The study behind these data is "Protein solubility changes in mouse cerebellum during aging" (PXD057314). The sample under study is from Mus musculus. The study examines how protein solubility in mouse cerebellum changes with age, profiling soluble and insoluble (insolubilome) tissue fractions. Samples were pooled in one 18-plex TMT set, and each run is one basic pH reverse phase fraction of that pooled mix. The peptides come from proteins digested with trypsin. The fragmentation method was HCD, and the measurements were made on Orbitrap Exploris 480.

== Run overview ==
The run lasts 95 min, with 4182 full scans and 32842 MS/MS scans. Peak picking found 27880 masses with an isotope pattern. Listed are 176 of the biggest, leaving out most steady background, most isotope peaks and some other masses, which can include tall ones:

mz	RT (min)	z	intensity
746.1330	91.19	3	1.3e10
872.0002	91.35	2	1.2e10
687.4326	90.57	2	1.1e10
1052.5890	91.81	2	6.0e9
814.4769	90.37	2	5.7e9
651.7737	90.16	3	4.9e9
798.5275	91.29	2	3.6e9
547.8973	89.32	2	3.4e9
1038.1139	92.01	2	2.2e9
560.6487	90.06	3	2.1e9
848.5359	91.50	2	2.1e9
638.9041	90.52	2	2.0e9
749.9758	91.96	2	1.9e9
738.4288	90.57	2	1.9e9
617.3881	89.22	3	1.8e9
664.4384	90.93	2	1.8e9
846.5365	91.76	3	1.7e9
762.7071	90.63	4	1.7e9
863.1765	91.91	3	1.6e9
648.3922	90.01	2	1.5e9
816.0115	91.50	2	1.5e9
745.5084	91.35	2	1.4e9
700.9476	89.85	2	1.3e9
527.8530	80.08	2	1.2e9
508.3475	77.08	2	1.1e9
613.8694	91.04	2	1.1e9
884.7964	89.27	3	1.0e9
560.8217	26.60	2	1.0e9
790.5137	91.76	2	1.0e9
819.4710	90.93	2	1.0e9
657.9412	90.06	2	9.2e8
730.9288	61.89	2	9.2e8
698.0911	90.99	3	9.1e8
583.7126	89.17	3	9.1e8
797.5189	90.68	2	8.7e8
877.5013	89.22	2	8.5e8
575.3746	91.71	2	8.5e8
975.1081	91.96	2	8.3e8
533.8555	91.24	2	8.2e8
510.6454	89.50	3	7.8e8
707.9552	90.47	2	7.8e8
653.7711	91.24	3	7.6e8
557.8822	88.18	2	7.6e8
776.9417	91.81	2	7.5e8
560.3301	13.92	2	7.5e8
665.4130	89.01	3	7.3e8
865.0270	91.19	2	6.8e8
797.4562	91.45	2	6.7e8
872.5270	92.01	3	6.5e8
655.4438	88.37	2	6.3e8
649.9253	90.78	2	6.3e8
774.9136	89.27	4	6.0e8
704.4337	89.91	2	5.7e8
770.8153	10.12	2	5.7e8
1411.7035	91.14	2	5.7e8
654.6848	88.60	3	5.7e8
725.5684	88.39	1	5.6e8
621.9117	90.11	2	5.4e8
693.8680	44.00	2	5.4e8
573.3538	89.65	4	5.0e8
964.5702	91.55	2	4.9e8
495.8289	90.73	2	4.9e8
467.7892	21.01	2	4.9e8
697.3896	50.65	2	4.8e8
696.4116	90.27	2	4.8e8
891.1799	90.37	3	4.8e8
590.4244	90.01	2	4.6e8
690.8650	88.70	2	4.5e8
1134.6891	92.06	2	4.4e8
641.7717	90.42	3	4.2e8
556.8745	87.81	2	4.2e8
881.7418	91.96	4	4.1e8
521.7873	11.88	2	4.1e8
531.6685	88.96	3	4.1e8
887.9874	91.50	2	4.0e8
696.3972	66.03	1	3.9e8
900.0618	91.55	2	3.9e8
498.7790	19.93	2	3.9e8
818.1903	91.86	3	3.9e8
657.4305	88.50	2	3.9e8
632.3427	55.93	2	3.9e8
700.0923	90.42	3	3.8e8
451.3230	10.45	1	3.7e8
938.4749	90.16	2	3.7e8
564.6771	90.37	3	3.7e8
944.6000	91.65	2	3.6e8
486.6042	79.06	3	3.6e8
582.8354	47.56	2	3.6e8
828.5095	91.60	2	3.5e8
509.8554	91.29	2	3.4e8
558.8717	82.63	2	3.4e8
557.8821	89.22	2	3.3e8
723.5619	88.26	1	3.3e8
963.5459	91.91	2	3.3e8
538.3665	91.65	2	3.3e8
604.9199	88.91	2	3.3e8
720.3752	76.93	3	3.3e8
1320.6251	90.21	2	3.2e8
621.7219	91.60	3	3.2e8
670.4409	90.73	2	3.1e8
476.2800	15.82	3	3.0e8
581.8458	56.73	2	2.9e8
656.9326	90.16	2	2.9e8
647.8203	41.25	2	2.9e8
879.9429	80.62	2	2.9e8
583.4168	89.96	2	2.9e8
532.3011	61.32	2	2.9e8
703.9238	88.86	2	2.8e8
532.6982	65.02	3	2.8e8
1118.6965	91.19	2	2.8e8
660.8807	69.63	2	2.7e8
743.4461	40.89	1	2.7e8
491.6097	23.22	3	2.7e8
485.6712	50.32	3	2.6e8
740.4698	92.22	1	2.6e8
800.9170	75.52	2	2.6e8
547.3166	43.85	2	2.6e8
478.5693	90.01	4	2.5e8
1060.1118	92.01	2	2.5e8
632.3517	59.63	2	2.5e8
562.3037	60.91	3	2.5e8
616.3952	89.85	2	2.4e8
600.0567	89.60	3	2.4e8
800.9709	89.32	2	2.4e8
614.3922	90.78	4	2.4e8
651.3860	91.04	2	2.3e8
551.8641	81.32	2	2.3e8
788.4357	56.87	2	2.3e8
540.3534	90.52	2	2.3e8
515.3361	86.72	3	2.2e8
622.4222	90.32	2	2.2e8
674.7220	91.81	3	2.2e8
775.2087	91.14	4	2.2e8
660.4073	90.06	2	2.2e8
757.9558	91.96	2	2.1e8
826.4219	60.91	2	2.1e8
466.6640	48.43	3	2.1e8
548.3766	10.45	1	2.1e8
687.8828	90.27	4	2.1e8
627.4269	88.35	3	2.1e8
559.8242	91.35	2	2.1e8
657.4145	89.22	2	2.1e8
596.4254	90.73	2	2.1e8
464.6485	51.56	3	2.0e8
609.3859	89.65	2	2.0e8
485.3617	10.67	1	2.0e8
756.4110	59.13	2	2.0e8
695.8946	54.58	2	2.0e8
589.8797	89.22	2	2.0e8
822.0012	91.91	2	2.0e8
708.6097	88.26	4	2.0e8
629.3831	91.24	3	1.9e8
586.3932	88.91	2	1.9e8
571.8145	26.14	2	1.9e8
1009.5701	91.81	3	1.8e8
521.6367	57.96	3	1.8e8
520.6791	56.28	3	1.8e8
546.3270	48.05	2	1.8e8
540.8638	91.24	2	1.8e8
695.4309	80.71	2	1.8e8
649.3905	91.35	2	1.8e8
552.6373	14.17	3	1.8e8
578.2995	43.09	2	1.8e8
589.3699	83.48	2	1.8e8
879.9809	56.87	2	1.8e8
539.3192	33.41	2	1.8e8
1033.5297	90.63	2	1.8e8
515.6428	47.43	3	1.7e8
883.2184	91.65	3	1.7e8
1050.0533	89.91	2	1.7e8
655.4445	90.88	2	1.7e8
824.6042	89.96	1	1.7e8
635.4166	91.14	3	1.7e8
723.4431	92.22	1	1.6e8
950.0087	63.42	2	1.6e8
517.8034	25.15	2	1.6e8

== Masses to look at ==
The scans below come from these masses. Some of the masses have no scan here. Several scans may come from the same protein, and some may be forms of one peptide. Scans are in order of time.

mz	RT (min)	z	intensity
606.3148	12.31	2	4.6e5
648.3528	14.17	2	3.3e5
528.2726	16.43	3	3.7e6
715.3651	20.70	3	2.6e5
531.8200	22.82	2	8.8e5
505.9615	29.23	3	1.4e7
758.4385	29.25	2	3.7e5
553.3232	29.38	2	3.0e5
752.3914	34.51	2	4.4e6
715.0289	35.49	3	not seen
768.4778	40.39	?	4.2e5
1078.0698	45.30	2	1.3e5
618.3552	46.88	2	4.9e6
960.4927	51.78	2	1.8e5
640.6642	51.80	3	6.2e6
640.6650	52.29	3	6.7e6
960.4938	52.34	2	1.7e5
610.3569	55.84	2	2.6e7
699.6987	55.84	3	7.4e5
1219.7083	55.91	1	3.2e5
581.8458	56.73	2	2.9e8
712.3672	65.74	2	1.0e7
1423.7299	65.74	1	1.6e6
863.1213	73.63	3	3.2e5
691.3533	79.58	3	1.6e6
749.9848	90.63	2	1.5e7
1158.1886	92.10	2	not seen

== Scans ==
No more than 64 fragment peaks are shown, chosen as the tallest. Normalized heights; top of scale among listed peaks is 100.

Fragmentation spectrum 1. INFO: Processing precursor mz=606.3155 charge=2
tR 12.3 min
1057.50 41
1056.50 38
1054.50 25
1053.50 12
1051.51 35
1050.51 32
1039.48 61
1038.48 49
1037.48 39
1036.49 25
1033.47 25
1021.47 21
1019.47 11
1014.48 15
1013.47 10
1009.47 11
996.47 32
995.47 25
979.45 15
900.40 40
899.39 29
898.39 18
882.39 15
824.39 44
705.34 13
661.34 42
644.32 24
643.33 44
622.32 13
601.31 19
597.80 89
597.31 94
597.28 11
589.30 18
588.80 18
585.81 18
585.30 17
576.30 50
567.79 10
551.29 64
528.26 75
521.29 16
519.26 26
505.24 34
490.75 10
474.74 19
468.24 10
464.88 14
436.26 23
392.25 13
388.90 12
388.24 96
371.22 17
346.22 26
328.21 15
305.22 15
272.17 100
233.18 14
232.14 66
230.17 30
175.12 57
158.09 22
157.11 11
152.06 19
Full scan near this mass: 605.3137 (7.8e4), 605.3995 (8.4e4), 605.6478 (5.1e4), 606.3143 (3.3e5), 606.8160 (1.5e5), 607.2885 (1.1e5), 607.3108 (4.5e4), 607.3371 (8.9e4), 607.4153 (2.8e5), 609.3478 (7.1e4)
Proposed sequence: (tmtpro)-MDASDRGR (prob. 99%)
Source protein: Aldehyde dehydrogenase, mitochondrial (Aldh2, P47738)
Fragment matches:
y3: 388.24
parent-H2O²⁺: 597.31
parent-NH3²⁺: 597.80
y2: 232.14
b2: 551.29
y1: 175.12
b5: 824.39
y6-H2O: 643.33
y6: 661.34
b7²⁺: 519.26
y6-NH3: 644.32
b1: 436.26
y1-NH3: 158.09
y3-NH3: 371.22
tag ion: 305.22
b3: 622.32
y1-H2O: 157.11
b6²⁺: 490.75

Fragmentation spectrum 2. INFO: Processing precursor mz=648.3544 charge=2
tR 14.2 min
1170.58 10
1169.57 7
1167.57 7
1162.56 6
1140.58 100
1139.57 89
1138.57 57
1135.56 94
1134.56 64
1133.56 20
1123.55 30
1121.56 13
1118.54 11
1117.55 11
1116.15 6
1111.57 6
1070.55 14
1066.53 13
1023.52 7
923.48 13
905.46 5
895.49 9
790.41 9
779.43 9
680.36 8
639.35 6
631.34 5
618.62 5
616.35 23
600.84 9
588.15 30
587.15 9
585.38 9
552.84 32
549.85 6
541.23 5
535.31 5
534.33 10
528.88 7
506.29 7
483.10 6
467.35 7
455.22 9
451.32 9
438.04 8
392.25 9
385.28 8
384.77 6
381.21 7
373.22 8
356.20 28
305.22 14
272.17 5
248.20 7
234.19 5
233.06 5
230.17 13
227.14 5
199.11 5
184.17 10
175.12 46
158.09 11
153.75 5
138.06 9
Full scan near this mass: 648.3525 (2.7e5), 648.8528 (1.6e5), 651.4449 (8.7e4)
Proposed sequence: (tmtpro)-SNSSVGSPTR (prob. 99%)
Source protein: Protein TANC2 (Tanc2, A2A690)
Fragment matches:
y1: 175.12
y3-NH3: 356.20
y6: 616.35
tag ion: 305.22
b7: 923.48
y1-NH3: 158.09
y8: 790.41
b5: 779.43
a7: 895.49
b1: 392.25
y3: 373.22
b4: 680.36
b2: 506.29
parent-H2O²⁺: 639.35

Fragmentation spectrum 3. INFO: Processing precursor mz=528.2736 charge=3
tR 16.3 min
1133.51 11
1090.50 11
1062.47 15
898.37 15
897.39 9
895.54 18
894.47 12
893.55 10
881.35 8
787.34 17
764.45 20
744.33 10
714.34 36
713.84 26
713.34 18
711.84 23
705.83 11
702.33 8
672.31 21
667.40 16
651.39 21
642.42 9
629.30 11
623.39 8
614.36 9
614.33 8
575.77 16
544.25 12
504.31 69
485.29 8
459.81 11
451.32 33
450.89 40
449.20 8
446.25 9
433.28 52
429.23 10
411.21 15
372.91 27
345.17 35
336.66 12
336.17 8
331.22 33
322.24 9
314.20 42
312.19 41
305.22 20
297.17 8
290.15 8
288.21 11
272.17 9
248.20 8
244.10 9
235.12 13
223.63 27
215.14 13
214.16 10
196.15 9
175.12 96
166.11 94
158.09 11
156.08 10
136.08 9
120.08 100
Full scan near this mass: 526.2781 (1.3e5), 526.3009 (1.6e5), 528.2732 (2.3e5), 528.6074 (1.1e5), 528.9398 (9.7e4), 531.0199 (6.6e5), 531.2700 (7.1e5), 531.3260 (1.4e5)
Proposed sequence: (tmtpro)-QAFQDQDDRR (prob. 99%)
Source protein: Glucose-fructose oxidoreductase domain-containing protein 1 (Gfod1, Q3UHD2)
Fragment matches:
immonium F: 120.08
y1: 175.12
y2²⁺: 166.11
b2: 504.31
b1: 433.28
y2-NH3: 314.20
y5²⁺: 345.17
y2: 331.22
y3²⁺: 223.63
y5-NH3: 672.31
b3: 651.39
tag ion: 305.22
y6-NH3: 787.34
y9²⁺: 575.77
y8-NH3: 1062.47
y5-NH3²⁺: 336.66
y4-NH3: 544.25
b5: 894.47
y9-NH3: 1133.51
y1-NH3: 158.09
y3-NH3: 429.23
y3: 446.25
QD internal: 244.10
y5-H2O²⁺: 336.17
a3: 623.39

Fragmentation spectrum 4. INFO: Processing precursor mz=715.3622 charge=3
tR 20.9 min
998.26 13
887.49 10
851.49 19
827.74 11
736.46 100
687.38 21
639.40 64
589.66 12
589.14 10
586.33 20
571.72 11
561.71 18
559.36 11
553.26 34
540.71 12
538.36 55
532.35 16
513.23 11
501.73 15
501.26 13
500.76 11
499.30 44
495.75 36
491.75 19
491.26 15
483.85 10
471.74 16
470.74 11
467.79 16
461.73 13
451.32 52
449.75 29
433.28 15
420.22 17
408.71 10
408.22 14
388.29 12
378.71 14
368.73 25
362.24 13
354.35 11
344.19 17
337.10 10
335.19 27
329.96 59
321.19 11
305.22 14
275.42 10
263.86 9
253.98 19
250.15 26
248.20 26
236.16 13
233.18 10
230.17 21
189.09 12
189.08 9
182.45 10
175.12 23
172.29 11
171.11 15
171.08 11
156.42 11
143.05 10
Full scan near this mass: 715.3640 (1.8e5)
Proposed sequence: (tmtpro)-GHSTSTDDTSDPTSK(tmtpro) (prob. 99%)
Source protein: Carboxypeptidase D (Cpd, O89001)
Fragment matches:
y4: 736.46
y3: 639.40
y2: 538.36
y1: 451.32
b2: 499.30
b7²⁺: 495.75
b8²⁺: 553.26
b4-H2O²⁺: 335.19
b2²⁺: 250.15
y4²⁺: 368.73
b4: 687.38
b3: 586.33
y5: 851.49
b4²⁺: 344.19
b5-H2O²⁺: 378.71
tag ion: 305.22
b1: 362.24
ST internal: 189.09
ST-H2O internal: 171.08

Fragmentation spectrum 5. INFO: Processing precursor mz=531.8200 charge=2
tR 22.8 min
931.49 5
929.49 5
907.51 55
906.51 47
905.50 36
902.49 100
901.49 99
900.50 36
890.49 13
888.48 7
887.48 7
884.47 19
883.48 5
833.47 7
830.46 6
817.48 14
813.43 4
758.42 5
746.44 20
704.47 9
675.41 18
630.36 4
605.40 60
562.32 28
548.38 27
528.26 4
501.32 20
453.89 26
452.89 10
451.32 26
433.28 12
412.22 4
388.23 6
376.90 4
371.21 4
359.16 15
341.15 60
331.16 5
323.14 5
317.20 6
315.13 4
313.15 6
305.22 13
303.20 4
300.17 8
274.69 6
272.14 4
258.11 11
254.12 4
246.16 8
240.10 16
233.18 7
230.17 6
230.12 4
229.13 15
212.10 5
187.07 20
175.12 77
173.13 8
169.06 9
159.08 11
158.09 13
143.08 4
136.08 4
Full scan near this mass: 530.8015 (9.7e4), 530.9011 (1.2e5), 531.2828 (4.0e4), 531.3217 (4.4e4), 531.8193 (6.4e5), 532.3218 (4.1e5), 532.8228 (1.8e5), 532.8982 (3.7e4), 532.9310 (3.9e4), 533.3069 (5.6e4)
Proposed sequence: (tmtpro)-QEIAAAR (prob. 99%)
Source protein: Cyclin-G-associated kinase (Gak, Q99KY4) (or a close relative)
Fragment matches:
y1: 175.12
b2: 562.32
y5: 501.32
b4: 746.44
b3: 675.41
y2-NH3: 229.13
b5: 817.48
tag ion: 305.22
y1-NH3: 158.09
b1: 433.28
y3-NH3: 300.17
y2: 246.16
y4: 388.23
y3: 317.20
y6: 630.36
y4-NH3: 371.21

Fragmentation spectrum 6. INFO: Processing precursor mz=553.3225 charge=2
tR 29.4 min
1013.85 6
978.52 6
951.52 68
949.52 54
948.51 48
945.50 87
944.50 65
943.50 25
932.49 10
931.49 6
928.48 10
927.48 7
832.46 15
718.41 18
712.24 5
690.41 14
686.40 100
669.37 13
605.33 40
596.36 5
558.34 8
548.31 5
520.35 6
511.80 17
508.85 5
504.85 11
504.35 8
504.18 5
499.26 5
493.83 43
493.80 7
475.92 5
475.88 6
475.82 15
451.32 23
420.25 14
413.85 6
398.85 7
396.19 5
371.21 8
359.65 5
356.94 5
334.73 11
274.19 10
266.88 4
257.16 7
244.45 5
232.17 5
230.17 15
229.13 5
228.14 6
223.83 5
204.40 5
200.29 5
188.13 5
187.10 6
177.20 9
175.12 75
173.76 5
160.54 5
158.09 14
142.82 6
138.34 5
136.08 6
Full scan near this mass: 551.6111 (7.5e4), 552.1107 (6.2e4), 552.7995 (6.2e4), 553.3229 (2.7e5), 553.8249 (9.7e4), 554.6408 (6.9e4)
Proposed sequence: (tmtpro)-DQGINVR (prob. 99%)
Source protein: Epsin-2 (Epn2, Q8CHU3)
Fragment matches:
y6: 686.40
y1: 175.12
b3: 605.33
b4: 718.41
b5: 832.46
y1-NH3: 158.09
a4: 690.41
b1: 420.25
y6-NH3: 669.37
y2: 274.19
y5: 558.34
y3-NH3: 371.21
y2-NH3: 257.16
b2: 548.31

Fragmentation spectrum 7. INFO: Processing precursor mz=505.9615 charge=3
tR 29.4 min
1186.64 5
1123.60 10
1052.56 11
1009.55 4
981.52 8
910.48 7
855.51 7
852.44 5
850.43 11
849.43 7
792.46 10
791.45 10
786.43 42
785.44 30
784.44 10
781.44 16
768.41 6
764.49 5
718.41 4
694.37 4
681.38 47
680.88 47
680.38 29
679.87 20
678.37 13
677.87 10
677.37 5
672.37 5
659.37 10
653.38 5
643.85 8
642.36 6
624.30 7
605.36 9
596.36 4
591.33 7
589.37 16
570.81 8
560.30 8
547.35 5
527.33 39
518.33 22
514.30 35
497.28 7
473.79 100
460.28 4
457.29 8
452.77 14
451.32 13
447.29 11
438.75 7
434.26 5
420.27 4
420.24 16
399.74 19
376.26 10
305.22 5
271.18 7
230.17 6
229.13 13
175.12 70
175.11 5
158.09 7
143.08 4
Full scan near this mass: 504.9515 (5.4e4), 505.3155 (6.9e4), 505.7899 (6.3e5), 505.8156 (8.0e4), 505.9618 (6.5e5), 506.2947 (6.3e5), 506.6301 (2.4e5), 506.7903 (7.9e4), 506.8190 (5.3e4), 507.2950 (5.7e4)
Proposed sequence: (tmtpro)-AAAAEGARPLER (prob. 99%)
Source protein: Mannosyl-oligosaccharide glucosidase (Mogs, Q80UM7)
Fragment matches:
y1: 175.12
y4: 514.30
b3: 518.33
y7²⁺: 399.74
y7-NH3: 781.44
b4: 589.37
b2: 447.29
y10-NH3: 1052.56
y11-NH3: 1123.60
b1: 376.26
y9-NH3: 981.52
y11²⁺: 570.81
y8-NH3: 910.48
y1-NH3: 158.09
y4-NH3: 497.28
y5-NH3: 653.38
tag ion: 305.22
b5: 718.41

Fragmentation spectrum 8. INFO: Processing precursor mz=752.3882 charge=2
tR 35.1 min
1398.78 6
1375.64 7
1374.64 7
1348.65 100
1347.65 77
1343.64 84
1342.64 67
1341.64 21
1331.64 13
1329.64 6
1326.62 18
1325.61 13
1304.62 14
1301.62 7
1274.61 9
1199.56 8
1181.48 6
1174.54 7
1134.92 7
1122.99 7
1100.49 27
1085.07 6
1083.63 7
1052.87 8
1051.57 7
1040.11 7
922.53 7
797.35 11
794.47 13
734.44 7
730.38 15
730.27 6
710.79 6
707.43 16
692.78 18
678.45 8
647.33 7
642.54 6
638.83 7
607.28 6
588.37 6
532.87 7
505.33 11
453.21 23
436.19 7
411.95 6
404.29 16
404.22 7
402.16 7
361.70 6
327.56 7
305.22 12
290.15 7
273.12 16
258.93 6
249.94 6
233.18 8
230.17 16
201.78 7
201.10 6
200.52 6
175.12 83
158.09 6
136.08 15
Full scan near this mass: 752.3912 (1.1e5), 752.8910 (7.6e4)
Proposed sequence: (tmtpro)-VTTTSQEYDR (prob. 99%)
Source protein: Cyclin-G-associated kinase (Gak, Q99KY4)
Fragment matches:
y1: 175.12
y9: 1100.49
y3: 453.21
b1: 404.29
b4: 707.43
y2-NH3: 273.12
immonium Y: 136.08
b5: 794.47
tag ion: 305.22
y6: 797.35
b2: 505.33
b7: 1051.57
b6: 922.53
y2: 290.15
y3-NH3: 436.19
b3-H2O: 588.37
y1-NH3: 158.09

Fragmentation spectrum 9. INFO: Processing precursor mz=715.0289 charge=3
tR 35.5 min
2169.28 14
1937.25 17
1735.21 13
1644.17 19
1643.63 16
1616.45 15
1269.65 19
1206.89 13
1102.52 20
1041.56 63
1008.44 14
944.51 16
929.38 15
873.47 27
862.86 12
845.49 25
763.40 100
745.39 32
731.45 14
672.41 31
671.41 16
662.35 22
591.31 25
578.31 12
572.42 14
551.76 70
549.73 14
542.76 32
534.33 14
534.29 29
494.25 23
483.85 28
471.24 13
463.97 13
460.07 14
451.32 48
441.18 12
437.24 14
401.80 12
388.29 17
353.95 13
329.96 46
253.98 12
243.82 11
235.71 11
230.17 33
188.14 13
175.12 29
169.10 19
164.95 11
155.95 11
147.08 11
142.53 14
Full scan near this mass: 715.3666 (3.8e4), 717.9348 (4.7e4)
Proposed sequence: (tmtpro)-GGDGATHSDPASDGYK(tmtpro) (prob. 99%)
Source protein: Ensconsin (Map7, O88735)
Fragment matches:
b6: 763.40
b9²⁺: 551.76
y7: 1041.56
y1: 451.32
b9-H2O²⁺: 542.76
b6-H2O: 745.39
b3: 534.29
y5: 873.47
b4: 591.31
b8²⁺: 494.25
b5: 662.35
b9: 1102.52
PA internal: 169.10
y6: 944.51
y3: 671.41
y5²⁺: 437.24
THSD internal: 441.18

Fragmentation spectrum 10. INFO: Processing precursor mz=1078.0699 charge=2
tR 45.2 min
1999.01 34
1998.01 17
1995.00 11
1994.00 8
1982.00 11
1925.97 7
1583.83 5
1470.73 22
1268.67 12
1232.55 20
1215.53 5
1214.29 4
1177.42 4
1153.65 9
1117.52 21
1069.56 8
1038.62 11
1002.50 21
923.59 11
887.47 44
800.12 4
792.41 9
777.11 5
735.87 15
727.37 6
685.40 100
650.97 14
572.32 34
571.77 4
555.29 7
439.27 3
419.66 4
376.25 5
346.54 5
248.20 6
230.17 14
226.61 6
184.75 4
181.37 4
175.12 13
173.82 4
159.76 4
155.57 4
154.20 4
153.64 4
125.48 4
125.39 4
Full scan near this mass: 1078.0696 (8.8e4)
Proposed sequence: (tmtpro)-AK(tmtpro)DDDDSDIPTAQR (prob. 99%)
Source protein: C-Jun-amino-terminal kinase-interacting protein 4 (Spag9, Q58A65)
Fragment matches:
y6: 685.40
y8: 887.47
y5: 572.32
b8: 1470.73
y10: 1117.52
y9: 1002.50
y11: 1232.55
b8²⁺: 735.87
y1: 175.12
b6: 1268.67
b3: 923.59
b4: 1038.62
b5: 1153.65
b9²⁺: 792.41
parent-NH3²⁺: 1069.56
y5-NH3: 555.29
b9: 1583.83
b1: 376.25
y11-NH3: 1215.53

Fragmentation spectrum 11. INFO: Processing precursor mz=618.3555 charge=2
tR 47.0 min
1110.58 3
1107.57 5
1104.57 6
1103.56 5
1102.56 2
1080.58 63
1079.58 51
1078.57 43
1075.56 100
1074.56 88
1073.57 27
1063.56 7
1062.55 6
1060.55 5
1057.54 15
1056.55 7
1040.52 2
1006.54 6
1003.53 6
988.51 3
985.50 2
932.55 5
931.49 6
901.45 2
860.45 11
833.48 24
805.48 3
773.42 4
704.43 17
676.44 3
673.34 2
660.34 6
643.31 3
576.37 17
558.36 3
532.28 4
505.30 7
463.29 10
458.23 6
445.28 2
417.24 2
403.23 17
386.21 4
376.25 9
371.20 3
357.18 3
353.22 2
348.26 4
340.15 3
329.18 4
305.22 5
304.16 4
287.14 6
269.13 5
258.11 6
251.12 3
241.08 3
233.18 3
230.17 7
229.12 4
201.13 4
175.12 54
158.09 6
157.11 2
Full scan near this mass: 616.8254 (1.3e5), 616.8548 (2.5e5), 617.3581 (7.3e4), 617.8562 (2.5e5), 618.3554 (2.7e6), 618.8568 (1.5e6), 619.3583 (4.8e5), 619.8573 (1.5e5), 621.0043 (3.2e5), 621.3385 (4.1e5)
Proposed sequence: (tmtpro)-ASLQEVER (prob. 99%)
Source protein: Rootletin (Crocc, Q8CJ40)
Fragment matches:
y1: 175.12
b5: 833.48
b3: 576.37
y3: 403.23
b4: 704.43
y7: 860.45
b2: 463.29
b1: 376.25
SLQE internal: 458.23
y5: 660.34
y2-NH3: 287.14
y1-NH3: 158.09
tag ion: 305.22
b6: 932.55
y6: 773.42
a1: 348.26
y3-NH3: 386.21
y4: 532.28
y2: 304.16
SLQ internal: 329.18
QEV internal: 357.18
y5-NH3: 643.31
a4: 676.44
a5: 805.48
b3-H2O: 558.36
LQE internal: 371.20
b2-H2O: 445.28
y1-H2O: 157.11

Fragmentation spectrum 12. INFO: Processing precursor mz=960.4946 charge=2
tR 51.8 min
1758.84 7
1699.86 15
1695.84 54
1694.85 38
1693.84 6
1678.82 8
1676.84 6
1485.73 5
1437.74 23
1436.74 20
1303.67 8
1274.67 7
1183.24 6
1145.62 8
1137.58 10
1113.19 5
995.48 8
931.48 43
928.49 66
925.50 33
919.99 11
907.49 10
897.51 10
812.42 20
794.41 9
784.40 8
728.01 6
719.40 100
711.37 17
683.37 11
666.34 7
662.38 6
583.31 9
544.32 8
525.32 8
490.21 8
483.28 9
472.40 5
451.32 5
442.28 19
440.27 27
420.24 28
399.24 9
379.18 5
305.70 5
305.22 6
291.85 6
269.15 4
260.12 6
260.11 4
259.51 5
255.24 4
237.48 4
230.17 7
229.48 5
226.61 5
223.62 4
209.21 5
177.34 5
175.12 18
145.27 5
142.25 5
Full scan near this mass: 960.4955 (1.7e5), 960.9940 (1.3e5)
Proposed sequence: (tmtpro)-DYQTLPDGHM(ox)PAVR (prob. 99%)
Source protein: Actin-binding LIM protein 1 (Ablim1, Q8K4G5)
Fragment matches:
y7-CH4SO: 719.40
parent-CH4SO²⁺: 928.49
y9-CH4SO: 931.48
b5: 925.50
b1: 420.24
y13-CH4SO isotope: 1437.74
b4: 812.42
y13-CH4SO: 1436.74
y4: 442.28
y1: 175.12
b3: 711.37
a3: 683.37
b7: 1137.58
b5-H2O: 907.49
a5: 897.51
b2: 583.31
b4-H2O: 794.41
y9: 995.48
y11-CH4SO: 1145.62
y5-CH4SO: 525.32
b9²⁺: 666.34
y6-CH4SO: 662.38
tag ion: 305.22

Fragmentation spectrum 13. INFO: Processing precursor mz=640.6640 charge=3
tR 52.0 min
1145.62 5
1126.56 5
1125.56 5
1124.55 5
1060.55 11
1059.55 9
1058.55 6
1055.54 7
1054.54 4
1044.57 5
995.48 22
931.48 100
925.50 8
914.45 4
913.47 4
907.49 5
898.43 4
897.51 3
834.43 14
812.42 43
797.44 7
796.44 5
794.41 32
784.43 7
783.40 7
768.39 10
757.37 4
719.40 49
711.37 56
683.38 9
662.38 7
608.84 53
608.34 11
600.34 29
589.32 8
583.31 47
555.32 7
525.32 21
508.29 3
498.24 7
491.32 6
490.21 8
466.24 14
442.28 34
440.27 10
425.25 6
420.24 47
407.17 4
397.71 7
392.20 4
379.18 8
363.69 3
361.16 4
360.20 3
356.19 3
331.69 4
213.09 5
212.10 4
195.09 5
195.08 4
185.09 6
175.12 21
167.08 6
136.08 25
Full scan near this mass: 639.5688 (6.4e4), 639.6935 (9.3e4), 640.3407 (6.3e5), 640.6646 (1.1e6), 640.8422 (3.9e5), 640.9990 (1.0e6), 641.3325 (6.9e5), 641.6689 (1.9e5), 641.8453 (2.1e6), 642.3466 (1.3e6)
Same neutral mass as scan 12, in a different charge state and at about the same time. Shared peaks include that scan's b1, b2, b3, b4, b5, y1, y4 and y9.
Proposed sequence: (tmtpro)-DYQTLPDGHM(ox)PAVR (prob. 99%)
Source protein: Actin-binding LIM protein 1 (Ablim1, Q8K4G5)
Fragment matches:
y9-CH4SO: 931.48
b3: 711.37
y7-CH4SO: 719.40
b1: 420.24
b2: 583.31
b4: 812.42
y4: 442.28
b4-H2O: 794.41
immonium Y: 136.08
y9: 995.48
y5-CH4SO: 525.32
y1: 175.12
y8-CH4SO: 834.43
y9-CH4SO²⁺: 466.24
a3: 683.38
b5: 925.50
y5: 589.32
y9²⁺: 498.24
a2: 555.32
y6-CH4SO: 662.38
y7: 783.40
y4-NH3: 425.25
PD-CO internal: 185.09
y10-CH4SO: 1044.57
PD internal: 213.09
y11-CH4SO: 1145.62
GH internal: 195.09
b5-H2O: 907.49
y8: 898.43
PDGH internal: 407.17
y6-CH4SO²⁺: 331.69
y7²⁺: 392.20
y7-CH4SO²⁺: 360.20
a5: 897.51
y6²⁺: 363.69

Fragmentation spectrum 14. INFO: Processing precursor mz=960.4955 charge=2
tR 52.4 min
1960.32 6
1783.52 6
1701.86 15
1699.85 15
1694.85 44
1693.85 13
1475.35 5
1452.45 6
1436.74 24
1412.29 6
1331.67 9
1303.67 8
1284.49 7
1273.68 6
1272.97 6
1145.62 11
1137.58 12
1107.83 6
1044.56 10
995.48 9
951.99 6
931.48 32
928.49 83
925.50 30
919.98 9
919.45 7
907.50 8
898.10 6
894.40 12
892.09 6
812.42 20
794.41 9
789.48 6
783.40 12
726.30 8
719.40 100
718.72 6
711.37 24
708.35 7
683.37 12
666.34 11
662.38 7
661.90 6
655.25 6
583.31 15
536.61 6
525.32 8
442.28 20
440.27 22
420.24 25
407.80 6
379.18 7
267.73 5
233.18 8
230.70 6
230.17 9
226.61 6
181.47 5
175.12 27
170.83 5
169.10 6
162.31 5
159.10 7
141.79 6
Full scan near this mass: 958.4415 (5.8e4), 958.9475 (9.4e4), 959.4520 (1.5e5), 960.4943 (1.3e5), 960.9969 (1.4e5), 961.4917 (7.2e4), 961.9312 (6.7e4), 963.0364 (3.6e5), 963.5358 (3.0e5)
The same precursor as scan 12. Shared peaks include that scan's b3, b4, b5, b7, b9²⁺, y1, y4 and y9.
Proposed sequence: (tmtpro)-DYQTLPDGHM(ox)PAVR (prob. 99%)
Source protein: Actin-binding LIM protein 1 (Ablim1, Q8K4G5)
Fragment matches:
y7-CH4SO: 719.40
parent-CH4SO²⁺: 928.49
y9-CH4SO: 931.48
b5: 925.50
y1: 175.12
b1: 420.24
y13-CH4SO: 1436.74
b3: 711.37
b4: 812.42
y4: 442.28
b2: 583.31
a3: 683.37
y7: 783.40
b7: 1137.58
b9²⁺: 666.34
y11-CH4SO: 1145.62
y10-CH4SO: 1044.56
b4-H2O: 794.41
b9: 1331.67
y9: 995.48
b5-H2O: 907.50
a9: 1303.67
y5-CH4SO: 525.32
y6-CH4SO: 662.38
y12-CH4SO: 1273.68
parent-NH3²⁺: 951.99

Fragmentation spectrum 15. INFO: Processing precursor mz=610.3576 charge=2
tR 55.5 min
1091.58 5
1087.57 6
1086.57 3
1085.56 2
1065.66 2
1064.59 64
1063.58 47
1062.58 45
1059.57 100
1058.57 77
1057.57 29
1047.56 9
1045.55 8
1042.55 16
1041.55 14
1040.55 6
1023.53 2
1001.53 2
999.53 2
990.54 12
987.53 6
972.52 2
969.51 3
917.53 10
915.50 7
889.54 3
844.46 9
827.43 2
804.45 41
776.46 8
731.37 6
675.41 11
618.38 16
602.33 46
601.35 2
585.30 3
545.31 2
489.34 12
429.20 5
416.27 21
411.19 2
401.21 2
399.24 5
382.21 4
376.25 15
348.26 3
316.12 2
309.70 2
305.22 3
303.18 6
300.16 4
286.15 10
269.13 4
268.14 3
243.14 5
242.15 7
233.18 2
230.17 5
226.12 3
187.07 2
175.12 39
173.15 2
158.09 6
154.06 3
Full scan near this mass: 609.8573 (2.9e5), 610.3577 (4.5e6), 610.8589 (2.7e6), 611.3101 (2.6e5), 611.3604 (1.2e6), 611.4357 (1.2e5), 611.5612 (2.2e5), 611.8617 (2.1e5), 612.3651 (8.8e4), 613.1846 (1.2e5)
Proposed sequence: (tmtpro)-ALEGELQR (prob. 99%)
Source protein: Rootletin (Crocc, Q8CJ40)
Fragment matches:
y5: 602.33
b5: 804.45
y1: 175.12
y3: 416.27
b3: 618.38
b1: 376.25
b2: 489.34
b4: 675.41
b6: 917.53
y2-NH3: 286.15
y7: 844.46
a5: 776.46
y1-NH3: 158.09
y2: 303.18
y6: 731.37
LEGE internal: 429.20
y3-NH3: 399.24
LEG internal: 300.16
a6: 889.54
y5-NH3: 585.30
tag ion: 305.22
a1: 348.26
parent-H2O²⁺: 601.35
y4: 545.31
y7-NH3: 827.43
EGE internal: 316.12

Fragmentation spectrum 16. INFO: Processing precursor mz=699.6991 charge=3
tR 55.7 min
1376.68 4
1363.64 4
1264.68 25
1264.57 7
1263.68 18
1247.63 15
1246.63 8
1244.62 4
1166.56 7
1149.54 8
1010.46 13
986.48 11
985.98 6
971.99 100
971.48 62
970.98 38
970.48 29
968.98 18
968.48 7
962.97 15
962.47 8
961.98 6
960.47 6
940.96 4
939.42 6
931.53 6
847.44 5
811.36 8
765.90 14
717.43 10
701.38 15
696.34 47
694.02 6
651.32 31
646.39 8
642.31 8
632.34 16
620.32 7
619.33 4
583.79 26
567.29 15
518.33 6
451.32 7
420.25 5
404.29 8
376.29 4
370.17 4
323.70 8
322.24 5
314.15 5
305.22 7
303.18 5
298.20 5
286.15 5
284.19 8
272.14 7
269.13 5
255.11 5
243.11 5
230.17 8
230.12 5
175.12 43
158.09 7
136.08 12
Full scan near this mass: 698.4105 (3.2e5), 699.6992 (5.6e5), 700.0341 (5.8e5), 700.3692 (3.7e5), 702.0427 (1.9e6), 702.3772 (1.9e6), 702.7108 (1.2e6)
Proposed sequence: (tmtpro)-VNQAVDRAQDEYTQR (prob. 99%)
Source protein: Synaptic vesicle glycoprotein 2C (Sv2c, Q69ZS6)
Fragment matches:
y5: 696.34
y1: 175.12
y9²⁺: 583.79
y4: 567.29
b10²⁺: 701.38
b11²⁺: 765.90
y8: 1010.46
immonium Y: 136.08
b4: 717.43
b3: 646.39
b1: 404.29
y9-NH3: 1149.54
y6: 811.36
tag ion: 305.22
y10-NH3: 1264.57
y1-NH3: 158.09
y9: 1166.56
b2: 518.33
y7: 939.42
b6: 931.53
parent-NH3³⁺: 694.02
b12²⁺: 847.44
NQA internal: 314.15
y2: 303.18
y2-NH3: 286.15
y11-NH3: 1363.64
a1: 376.29

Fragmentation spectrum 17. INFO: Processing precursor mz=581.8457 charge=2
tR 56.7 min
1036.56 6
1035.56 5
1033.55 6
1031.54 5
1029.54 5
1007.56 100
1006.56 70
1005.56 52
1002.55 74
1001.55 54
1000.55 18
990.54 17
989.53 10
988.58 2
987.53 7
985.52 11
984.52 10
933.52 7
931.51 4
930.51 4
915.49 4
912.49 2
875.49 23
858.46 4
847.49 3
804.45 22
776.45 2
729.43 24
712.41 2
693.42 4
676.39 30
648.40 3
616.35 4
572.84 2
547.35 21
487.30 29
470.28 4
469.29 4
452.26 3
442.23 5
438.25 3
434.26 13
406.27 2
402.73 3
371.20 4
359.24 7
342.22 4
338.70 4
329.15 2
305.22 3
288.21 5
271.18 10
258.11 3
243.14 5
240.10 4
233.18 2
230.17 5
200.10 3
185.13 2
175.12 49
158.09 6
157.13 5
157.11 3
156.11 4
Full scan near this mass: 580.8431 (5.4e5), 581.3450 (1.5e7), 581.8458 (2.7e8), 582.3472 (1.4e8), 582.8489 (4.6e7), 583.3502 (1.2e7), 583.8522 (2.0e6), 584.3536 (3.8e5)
Proposed sequence: (tmtpro)-ELEQALR (prob. 70%); alternatively (tmtpro)-ELEQAIR (prob. 25%)
Source protein: Rootletin (Crocc, Q8CJ40) (or a close relative)
Fragment matches under the best match:
y1: 175.12
b3: 676.39
y4: 487.30
y6: 729.43
b5: 875.49
b4: 804.45
b2: 547.35
b1: 434.26
y2-NH3: 271.18
y3: 359.24
y1-NH3: 158.09
LEQA internal: 442.23
y2: 288.21
y4-H2O: 469.29
y3-NH3: 342.22
LEQ internal: 371.20
b5-NH3: 858.46
y5: 616.35
y4-NH3: 470.28
a3: 648.40
tag ion: 305.22
a5: 847.49
y1-H2O: 157.11
EQA internal: 329.15
y6-NH3: 712.41
a1: 406.27
a4: 776.45
parent-H2O²⁺: 572.84

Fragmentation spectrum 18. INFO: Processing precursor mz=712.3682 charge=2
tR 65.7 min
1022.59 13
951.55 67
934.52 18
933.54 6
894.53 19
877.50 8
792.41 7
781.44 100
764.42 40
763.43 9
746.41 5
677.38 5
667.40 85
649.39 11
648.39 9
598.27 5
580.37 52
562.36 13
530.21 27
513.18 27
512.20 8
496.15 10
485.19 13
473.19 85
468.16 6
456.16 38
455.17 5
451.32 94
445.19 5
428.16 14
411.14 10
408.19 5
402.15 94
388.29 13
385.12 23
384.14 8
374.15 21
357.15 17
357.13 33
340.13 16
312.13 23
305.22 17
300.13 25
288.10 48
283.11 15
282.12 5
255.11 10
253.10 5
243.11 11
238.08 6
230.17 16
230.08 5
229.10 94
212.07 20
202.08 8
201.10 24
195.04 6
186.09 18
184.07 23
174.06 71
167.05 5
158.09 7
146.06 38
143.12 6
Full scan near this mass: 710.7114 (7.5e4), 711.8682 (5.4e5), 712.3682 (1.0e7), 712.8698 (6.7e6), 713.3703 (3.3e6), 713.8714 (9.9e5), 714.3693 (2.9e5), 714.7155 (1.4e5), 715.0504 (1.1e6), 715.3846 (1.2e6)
Proposed sequence: (ac)-MNNAGLNSEK(tmtpro) (prob. 99%)
Source protein: Bleomycin hydrolase (Blmh, Q8R016)
Fragment matches:
y4: 781.44
NN internal: 229.10
y1: 451.32
b3: 402.15
b4: 473.19
y3: 667.40
b1: 174.06
y6: 951.55
y2: 580.37
b2: 288.10
y4-NH3: 764.42
b4-NH3: 456.16
a1: 146.06
b5: 530.21
b5-NH3: 513.18
NNA internal: 300.13
NN-CO internal: 201.10
NS-H2O internal: 184.07
b3-NH3: 385.12
a3: 374.15
y5: 894.53
NA internal: 186.09
y6-NH3: 934.52
NNAG internal: 357.15
tag ion: 305.22
y7: 1022.59
y2-H2O: 562.36
NAG internal: 243.11
y3-H2O: 649.39
y4-H2O: 763.43
b3-H2O: 384.14
b5-H2O: 512.20
NS internal: 202.08
y5-NH3: 877.50
NA-CO internal: 158.09
y6-H2O: 933.54
b4-H2O: 455.17
a4: 445.19

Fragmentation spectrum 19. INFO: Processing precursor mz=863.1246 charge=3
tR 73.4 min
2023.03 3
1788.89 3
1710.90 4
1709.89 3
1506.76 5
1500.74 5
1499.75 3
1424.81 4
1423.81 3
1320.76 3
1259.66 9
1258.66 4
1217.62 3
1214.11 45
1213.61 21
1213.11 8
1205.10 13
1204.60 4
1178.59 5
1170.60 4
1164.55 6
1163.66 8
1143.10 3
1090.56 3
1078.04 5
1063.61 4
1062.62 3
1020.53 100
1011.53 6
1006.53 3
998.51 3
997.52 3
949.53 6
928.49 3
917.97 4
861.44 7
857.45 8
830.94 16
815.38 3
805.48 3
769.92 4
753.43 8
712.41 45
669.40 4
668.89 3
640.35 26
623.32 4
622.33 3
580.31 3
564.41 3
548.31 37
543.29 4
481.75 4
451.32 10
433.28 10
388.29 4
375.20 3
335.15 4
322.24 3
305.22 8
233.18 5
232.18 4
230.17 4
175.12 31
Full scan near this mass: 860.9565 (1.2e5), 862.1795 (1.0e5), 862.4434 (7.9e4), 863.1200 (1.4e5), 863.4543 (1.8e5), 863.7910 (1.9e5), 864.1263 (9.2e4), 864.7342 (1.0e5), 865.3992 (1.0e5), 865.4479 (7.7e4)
Proposed sequence: (tmtpro)-QDPSETSDSGVTLGRLPPAAER (prob. 99%)
Source protein: Laminin subunit alpha-4 (Lama4, P97927)
Fragment matches:
y20²⁺: 1020.53
y14²⁺: 712.41
b2: 548.31
y1: 175.12
y6: 640.35
b1: 433.28
y11-NH3: 1163.66
y7: 753.43
parent-NH3³⁺: 857.45
tag ion: 305.22
b5: 861.44
y9-NH3: 949.53
b8: 1164.55
y20-H2O²⁺: 1011.53
y21²⁺: 1078.04
y14 isotope: 1424.81
y6-NH3: 623.32
y13²⁺ isotope: 669.40
y17-NH3 isotope: 1710.90
y15²⁺: 769.92
y5: 543.29
b15²⁺: 917.97
y14: 1423.81
y20-NH3: 2023.03
y13²⁺: 668.89
y6-H2O: 622.33
y17-NH3: 1709.89
y18²⁺: 928.49
y3: 375.20
y10-NH3: 1062.62

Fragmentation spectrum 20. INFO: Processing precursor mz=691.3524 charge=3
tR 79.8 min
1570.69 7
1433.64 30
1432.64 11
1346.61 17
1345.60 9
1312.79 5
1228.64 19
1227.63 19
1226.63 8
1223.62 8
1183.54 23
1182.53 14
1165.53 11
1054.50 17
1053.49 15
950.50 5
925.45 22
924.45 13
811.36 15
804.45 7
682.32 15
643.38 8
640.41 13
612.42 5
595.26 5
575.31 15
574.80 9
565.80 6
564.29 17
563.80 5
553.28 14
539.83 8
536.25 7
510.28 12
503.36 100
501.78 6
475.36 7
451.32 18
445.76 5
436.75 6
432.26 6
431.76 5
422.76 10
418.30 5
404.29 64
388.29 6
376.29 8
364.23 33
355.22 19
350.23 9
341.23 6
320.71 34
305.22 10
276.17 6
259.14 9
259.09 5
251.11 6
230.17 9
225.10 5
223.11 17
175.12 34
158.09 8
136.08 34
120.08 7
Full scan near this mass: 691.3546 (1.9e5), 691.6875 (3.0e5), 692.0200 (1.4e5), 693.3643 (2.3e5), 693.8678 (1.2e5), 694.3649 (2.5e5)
Proposed sequence: (tmtpro)-VVHSYEELEENYTR (prob. 99%)
Source protein: Pyruvate carboxylase, mitochondrial (Pc, Q05920)
Fragment matches:
b2: 503.36
b1: 404.29
b3²⁺: 320.71
immonium Y: 136.08
y1: 175.12
b4²⁺: 364.23
b4-H2O²⁺: 355.22
SY-CO internal: 223.11
y8 isotope: 1054.50
y8: 1053.49
y5: 682.32
y6: 811.36
y4: 553.28
y9: 1182.53
b3: 640.41
y7: 924.45
b6²⁺: 510.28
y11: 1432.64
tag ion: 305.22
b7²⁺: 574.80
y10: 1345.60
y2-NH3: 259.14
a1: 376.29
y1-NH3: 158.09
y4-NH3: 536.25
a2: 475.36
b7-H2O²⁺: 565.80
y2: 276.17
b5-H2O²⁺: 436.75
SY internal: 251.11
EE internal: 259.09
a3: 612.42
b5²⁺: 445.76
HS internal: 225.10

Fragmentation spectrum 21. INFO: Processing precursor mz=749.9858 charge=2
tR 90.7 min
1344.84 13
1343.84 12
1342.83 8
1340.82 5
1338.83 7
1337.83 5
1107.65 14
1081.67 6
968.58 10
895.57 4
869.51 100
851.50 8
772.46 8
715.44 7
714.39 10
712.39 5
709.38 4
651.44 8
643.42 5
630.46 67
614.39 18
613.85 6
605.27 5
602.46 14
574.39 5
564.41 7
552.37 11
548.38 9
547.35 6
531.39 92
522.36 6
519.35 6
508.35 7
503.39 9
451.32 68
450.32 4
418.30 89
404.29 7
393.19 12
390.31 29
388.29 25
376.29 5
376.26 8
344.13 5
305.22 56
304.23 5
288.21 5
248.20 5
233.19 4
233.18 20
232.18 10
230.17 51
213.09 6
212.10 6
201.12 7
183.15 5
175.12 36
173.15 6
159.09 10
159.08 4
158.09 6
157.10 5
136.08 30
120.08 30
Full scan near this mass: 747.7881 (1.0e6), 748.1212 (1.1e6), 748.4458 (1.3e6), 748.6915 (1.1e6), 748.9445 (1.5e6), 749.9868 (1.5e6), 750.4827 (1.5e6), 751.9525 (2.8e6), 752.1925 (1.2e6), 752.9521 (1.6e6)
Proposed sequence: (tmtpro)-LLVPGTYK(tmtpro) (prob. 99%)
Source protein: Carboxypeptidase D (Cpd, O89001)
Fragment matches:
y5: 869.51
b2: 531.39
b1: 418.30
y1: 451.32
b3: 630.46
tag ion: 305.22
immonium Y: 136.08
a1: 390.31
y2: 614.39
a3: 602.46
y6: 968.58
a2: 503.39
y5-H2O: 851.50
y4: 772.46
y3: 715.44
y7: 1081.67
GT internal: 159.08

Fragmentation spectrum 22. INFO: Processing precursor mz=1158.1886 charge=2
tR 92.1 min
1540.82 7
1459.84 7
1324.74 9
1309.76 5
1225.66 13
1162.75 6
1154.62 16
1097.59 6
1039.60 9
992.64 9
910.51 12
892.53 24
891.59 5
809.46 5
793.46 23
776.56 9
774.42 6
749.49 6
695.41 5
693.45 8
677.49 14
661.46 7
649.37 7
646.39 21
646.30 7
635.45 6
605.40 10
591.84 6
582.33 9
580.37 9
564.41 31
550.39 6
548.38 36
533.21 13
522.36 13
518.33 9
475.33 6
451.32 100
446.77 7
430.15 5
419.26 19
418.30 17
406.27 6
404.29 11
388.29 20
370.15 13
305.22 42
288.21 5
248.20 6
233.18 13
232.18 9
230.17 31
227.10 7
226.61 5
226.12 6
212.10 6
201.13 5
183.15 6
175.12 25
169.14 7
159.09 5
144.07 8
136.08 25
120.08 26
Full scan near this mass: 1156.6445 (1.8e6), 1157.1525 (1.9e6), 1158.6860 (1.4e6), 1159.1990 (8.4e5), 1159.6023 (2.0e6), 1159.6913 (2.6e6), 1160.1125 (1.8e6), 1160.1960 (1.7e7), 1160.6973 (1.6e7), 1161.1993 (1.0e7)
Proposed sequence: (tmtpro)-NYLNTLSTALNILEK(tmtpro) (prob. 99%)
Source protein: E3 ubiquitin-protein ligase RNF31 (Rnf31, Q924T7)
Fragment matches:
y1: 451.32
tag ion: 305.22
immonium Y: 136.08
b1: 419.26
b5: 910.51
b2: 582.33
y2: 580.37
y3: 693.45
b4: 809.46
b3: 695.41

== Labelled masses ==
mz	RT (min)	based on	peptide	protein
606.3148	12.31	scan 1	(tmtpro)-MDASDRGR	Aldh2
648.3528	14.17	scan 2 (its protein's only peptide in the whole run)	(tmtpro)-SNSSVGSPTR	Tanc2 (rests on one peptide)
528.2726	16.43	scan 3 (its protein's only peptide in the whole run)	(tmtpro)-QAFQDQDDRR	Gfod1 (rests on one peptide)
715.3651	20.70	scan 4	(tmtpro)-GHSTSTDDTSDPTSK(tmtpro)	Cpd
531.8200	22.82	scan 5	(tmtpro)-QEIAAAR	Gak (or a close relative)
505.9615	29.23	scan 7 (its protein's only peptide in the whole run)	(tmtpro)-AAAAEGARPLER	Mogs (rests on one peptide)
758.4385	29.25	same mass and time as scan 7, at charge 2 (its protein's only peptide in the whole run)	(tmtpro)-AAAAEGARPLER	Mogs (rests on one peptide)
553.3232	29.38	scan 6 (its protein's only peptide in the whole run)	(tmtpro)-DQGINVR	Epn2 (rests on one peptide)
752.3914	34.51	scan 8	(tmtpro)-VTTTSQEYDR	Gak
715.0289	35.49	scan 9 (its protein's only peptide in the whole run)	(tmtpro)-GGDGATHSDPASDGYK(tmtpro)	Map7 (rests on one peptide)
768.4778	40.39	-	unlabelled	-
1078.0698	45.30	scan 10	(tmtpro)-AK(tmtpro)DDDDSDIPTAQR	Spag9
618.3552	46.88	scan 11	(tmtpro)-ASLQEVER	Crocc
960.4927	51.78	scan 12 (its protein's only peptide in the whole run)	(tmtpro)-DYQTLPDGHM(ox)PAVR	Ablim1 (rests on one peptide)
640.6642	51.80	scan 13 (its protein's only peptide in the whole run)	(tmtpro)-DYQTLPDGHM(ox)PAVR	Ablim1 (rests on one peptide)
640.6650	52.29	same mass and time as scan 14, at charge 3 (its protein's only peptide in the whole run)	(tmtpro)-DYQTLPDGHM(ox)PAVR	Ablim1 (rests on one peptide)
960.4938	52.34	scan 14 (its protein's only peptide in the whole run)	(tmtpro)-DYQTLPDGHM(ox)PAVR	Ablim1 (rests on one peptide)
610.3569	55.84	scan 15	(tmtpro)-ALEGELQR	Crocc
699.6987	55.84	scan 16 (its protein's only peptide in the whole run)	(tmtpro)-VNQAVDRAQDEYTQR	Sv2c (rests on one peptide)
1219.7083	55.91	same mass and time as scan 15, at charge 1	(tmtpro)-ALEGELQR	Crocc
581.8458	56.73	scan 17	(tmtpro)-ELEQALR (I or L uncertain)	Crocc (or a close relative)
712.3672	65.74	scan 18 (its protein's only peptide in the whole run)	(ac)-MNNAGLNSEK(tmtpro)	Blmh (rests on one peptide)
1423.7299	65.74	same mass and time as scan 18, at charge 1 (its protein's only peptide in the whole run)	(ac)-MNNAGLNSEK(tmtpro)	Blmh (rests on one peptide)
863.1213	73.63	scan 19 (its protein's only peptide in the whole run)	(tmtpro)-QDPSETSDSGVTLGRLPPAAER	Lama4 (rests on one peptide)
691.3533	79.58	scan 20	(tmtpro)-VVHSYEELEENYTR	Pc
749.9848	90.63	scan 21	(tmtpro)-LLVPGTYK(tmtpro)	Cpd
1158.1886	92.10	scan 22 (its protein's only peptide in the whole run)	(tmtpro)-NYLNTLSTALNILEK(tmtpro)	Rnf31 (rests on one peptide)

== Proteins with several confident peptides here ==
- Scans 4 and 21: 2 peptides of Carboxypeptidase D (Cpd, O89001). These scans cover residues 833-840 and 885-899 of its 1377 residues.
- Scans 5 and 8: 2 peptides of Cyclin-G-associated kinase (Gak, Q99KY4). These scans cover residues 314-320 and 606-615 of its 1305 residues. 1 of the peptides could also come from a close relative.
- Scans 11, 15 and 17: 3 peptides of Rootletin (Crocc, Q8CJ40). These scans cover residues 850-856, 1267-1274 and 1653-1660 of its 2009 residues. 1 of the peptides could also come from a close relative.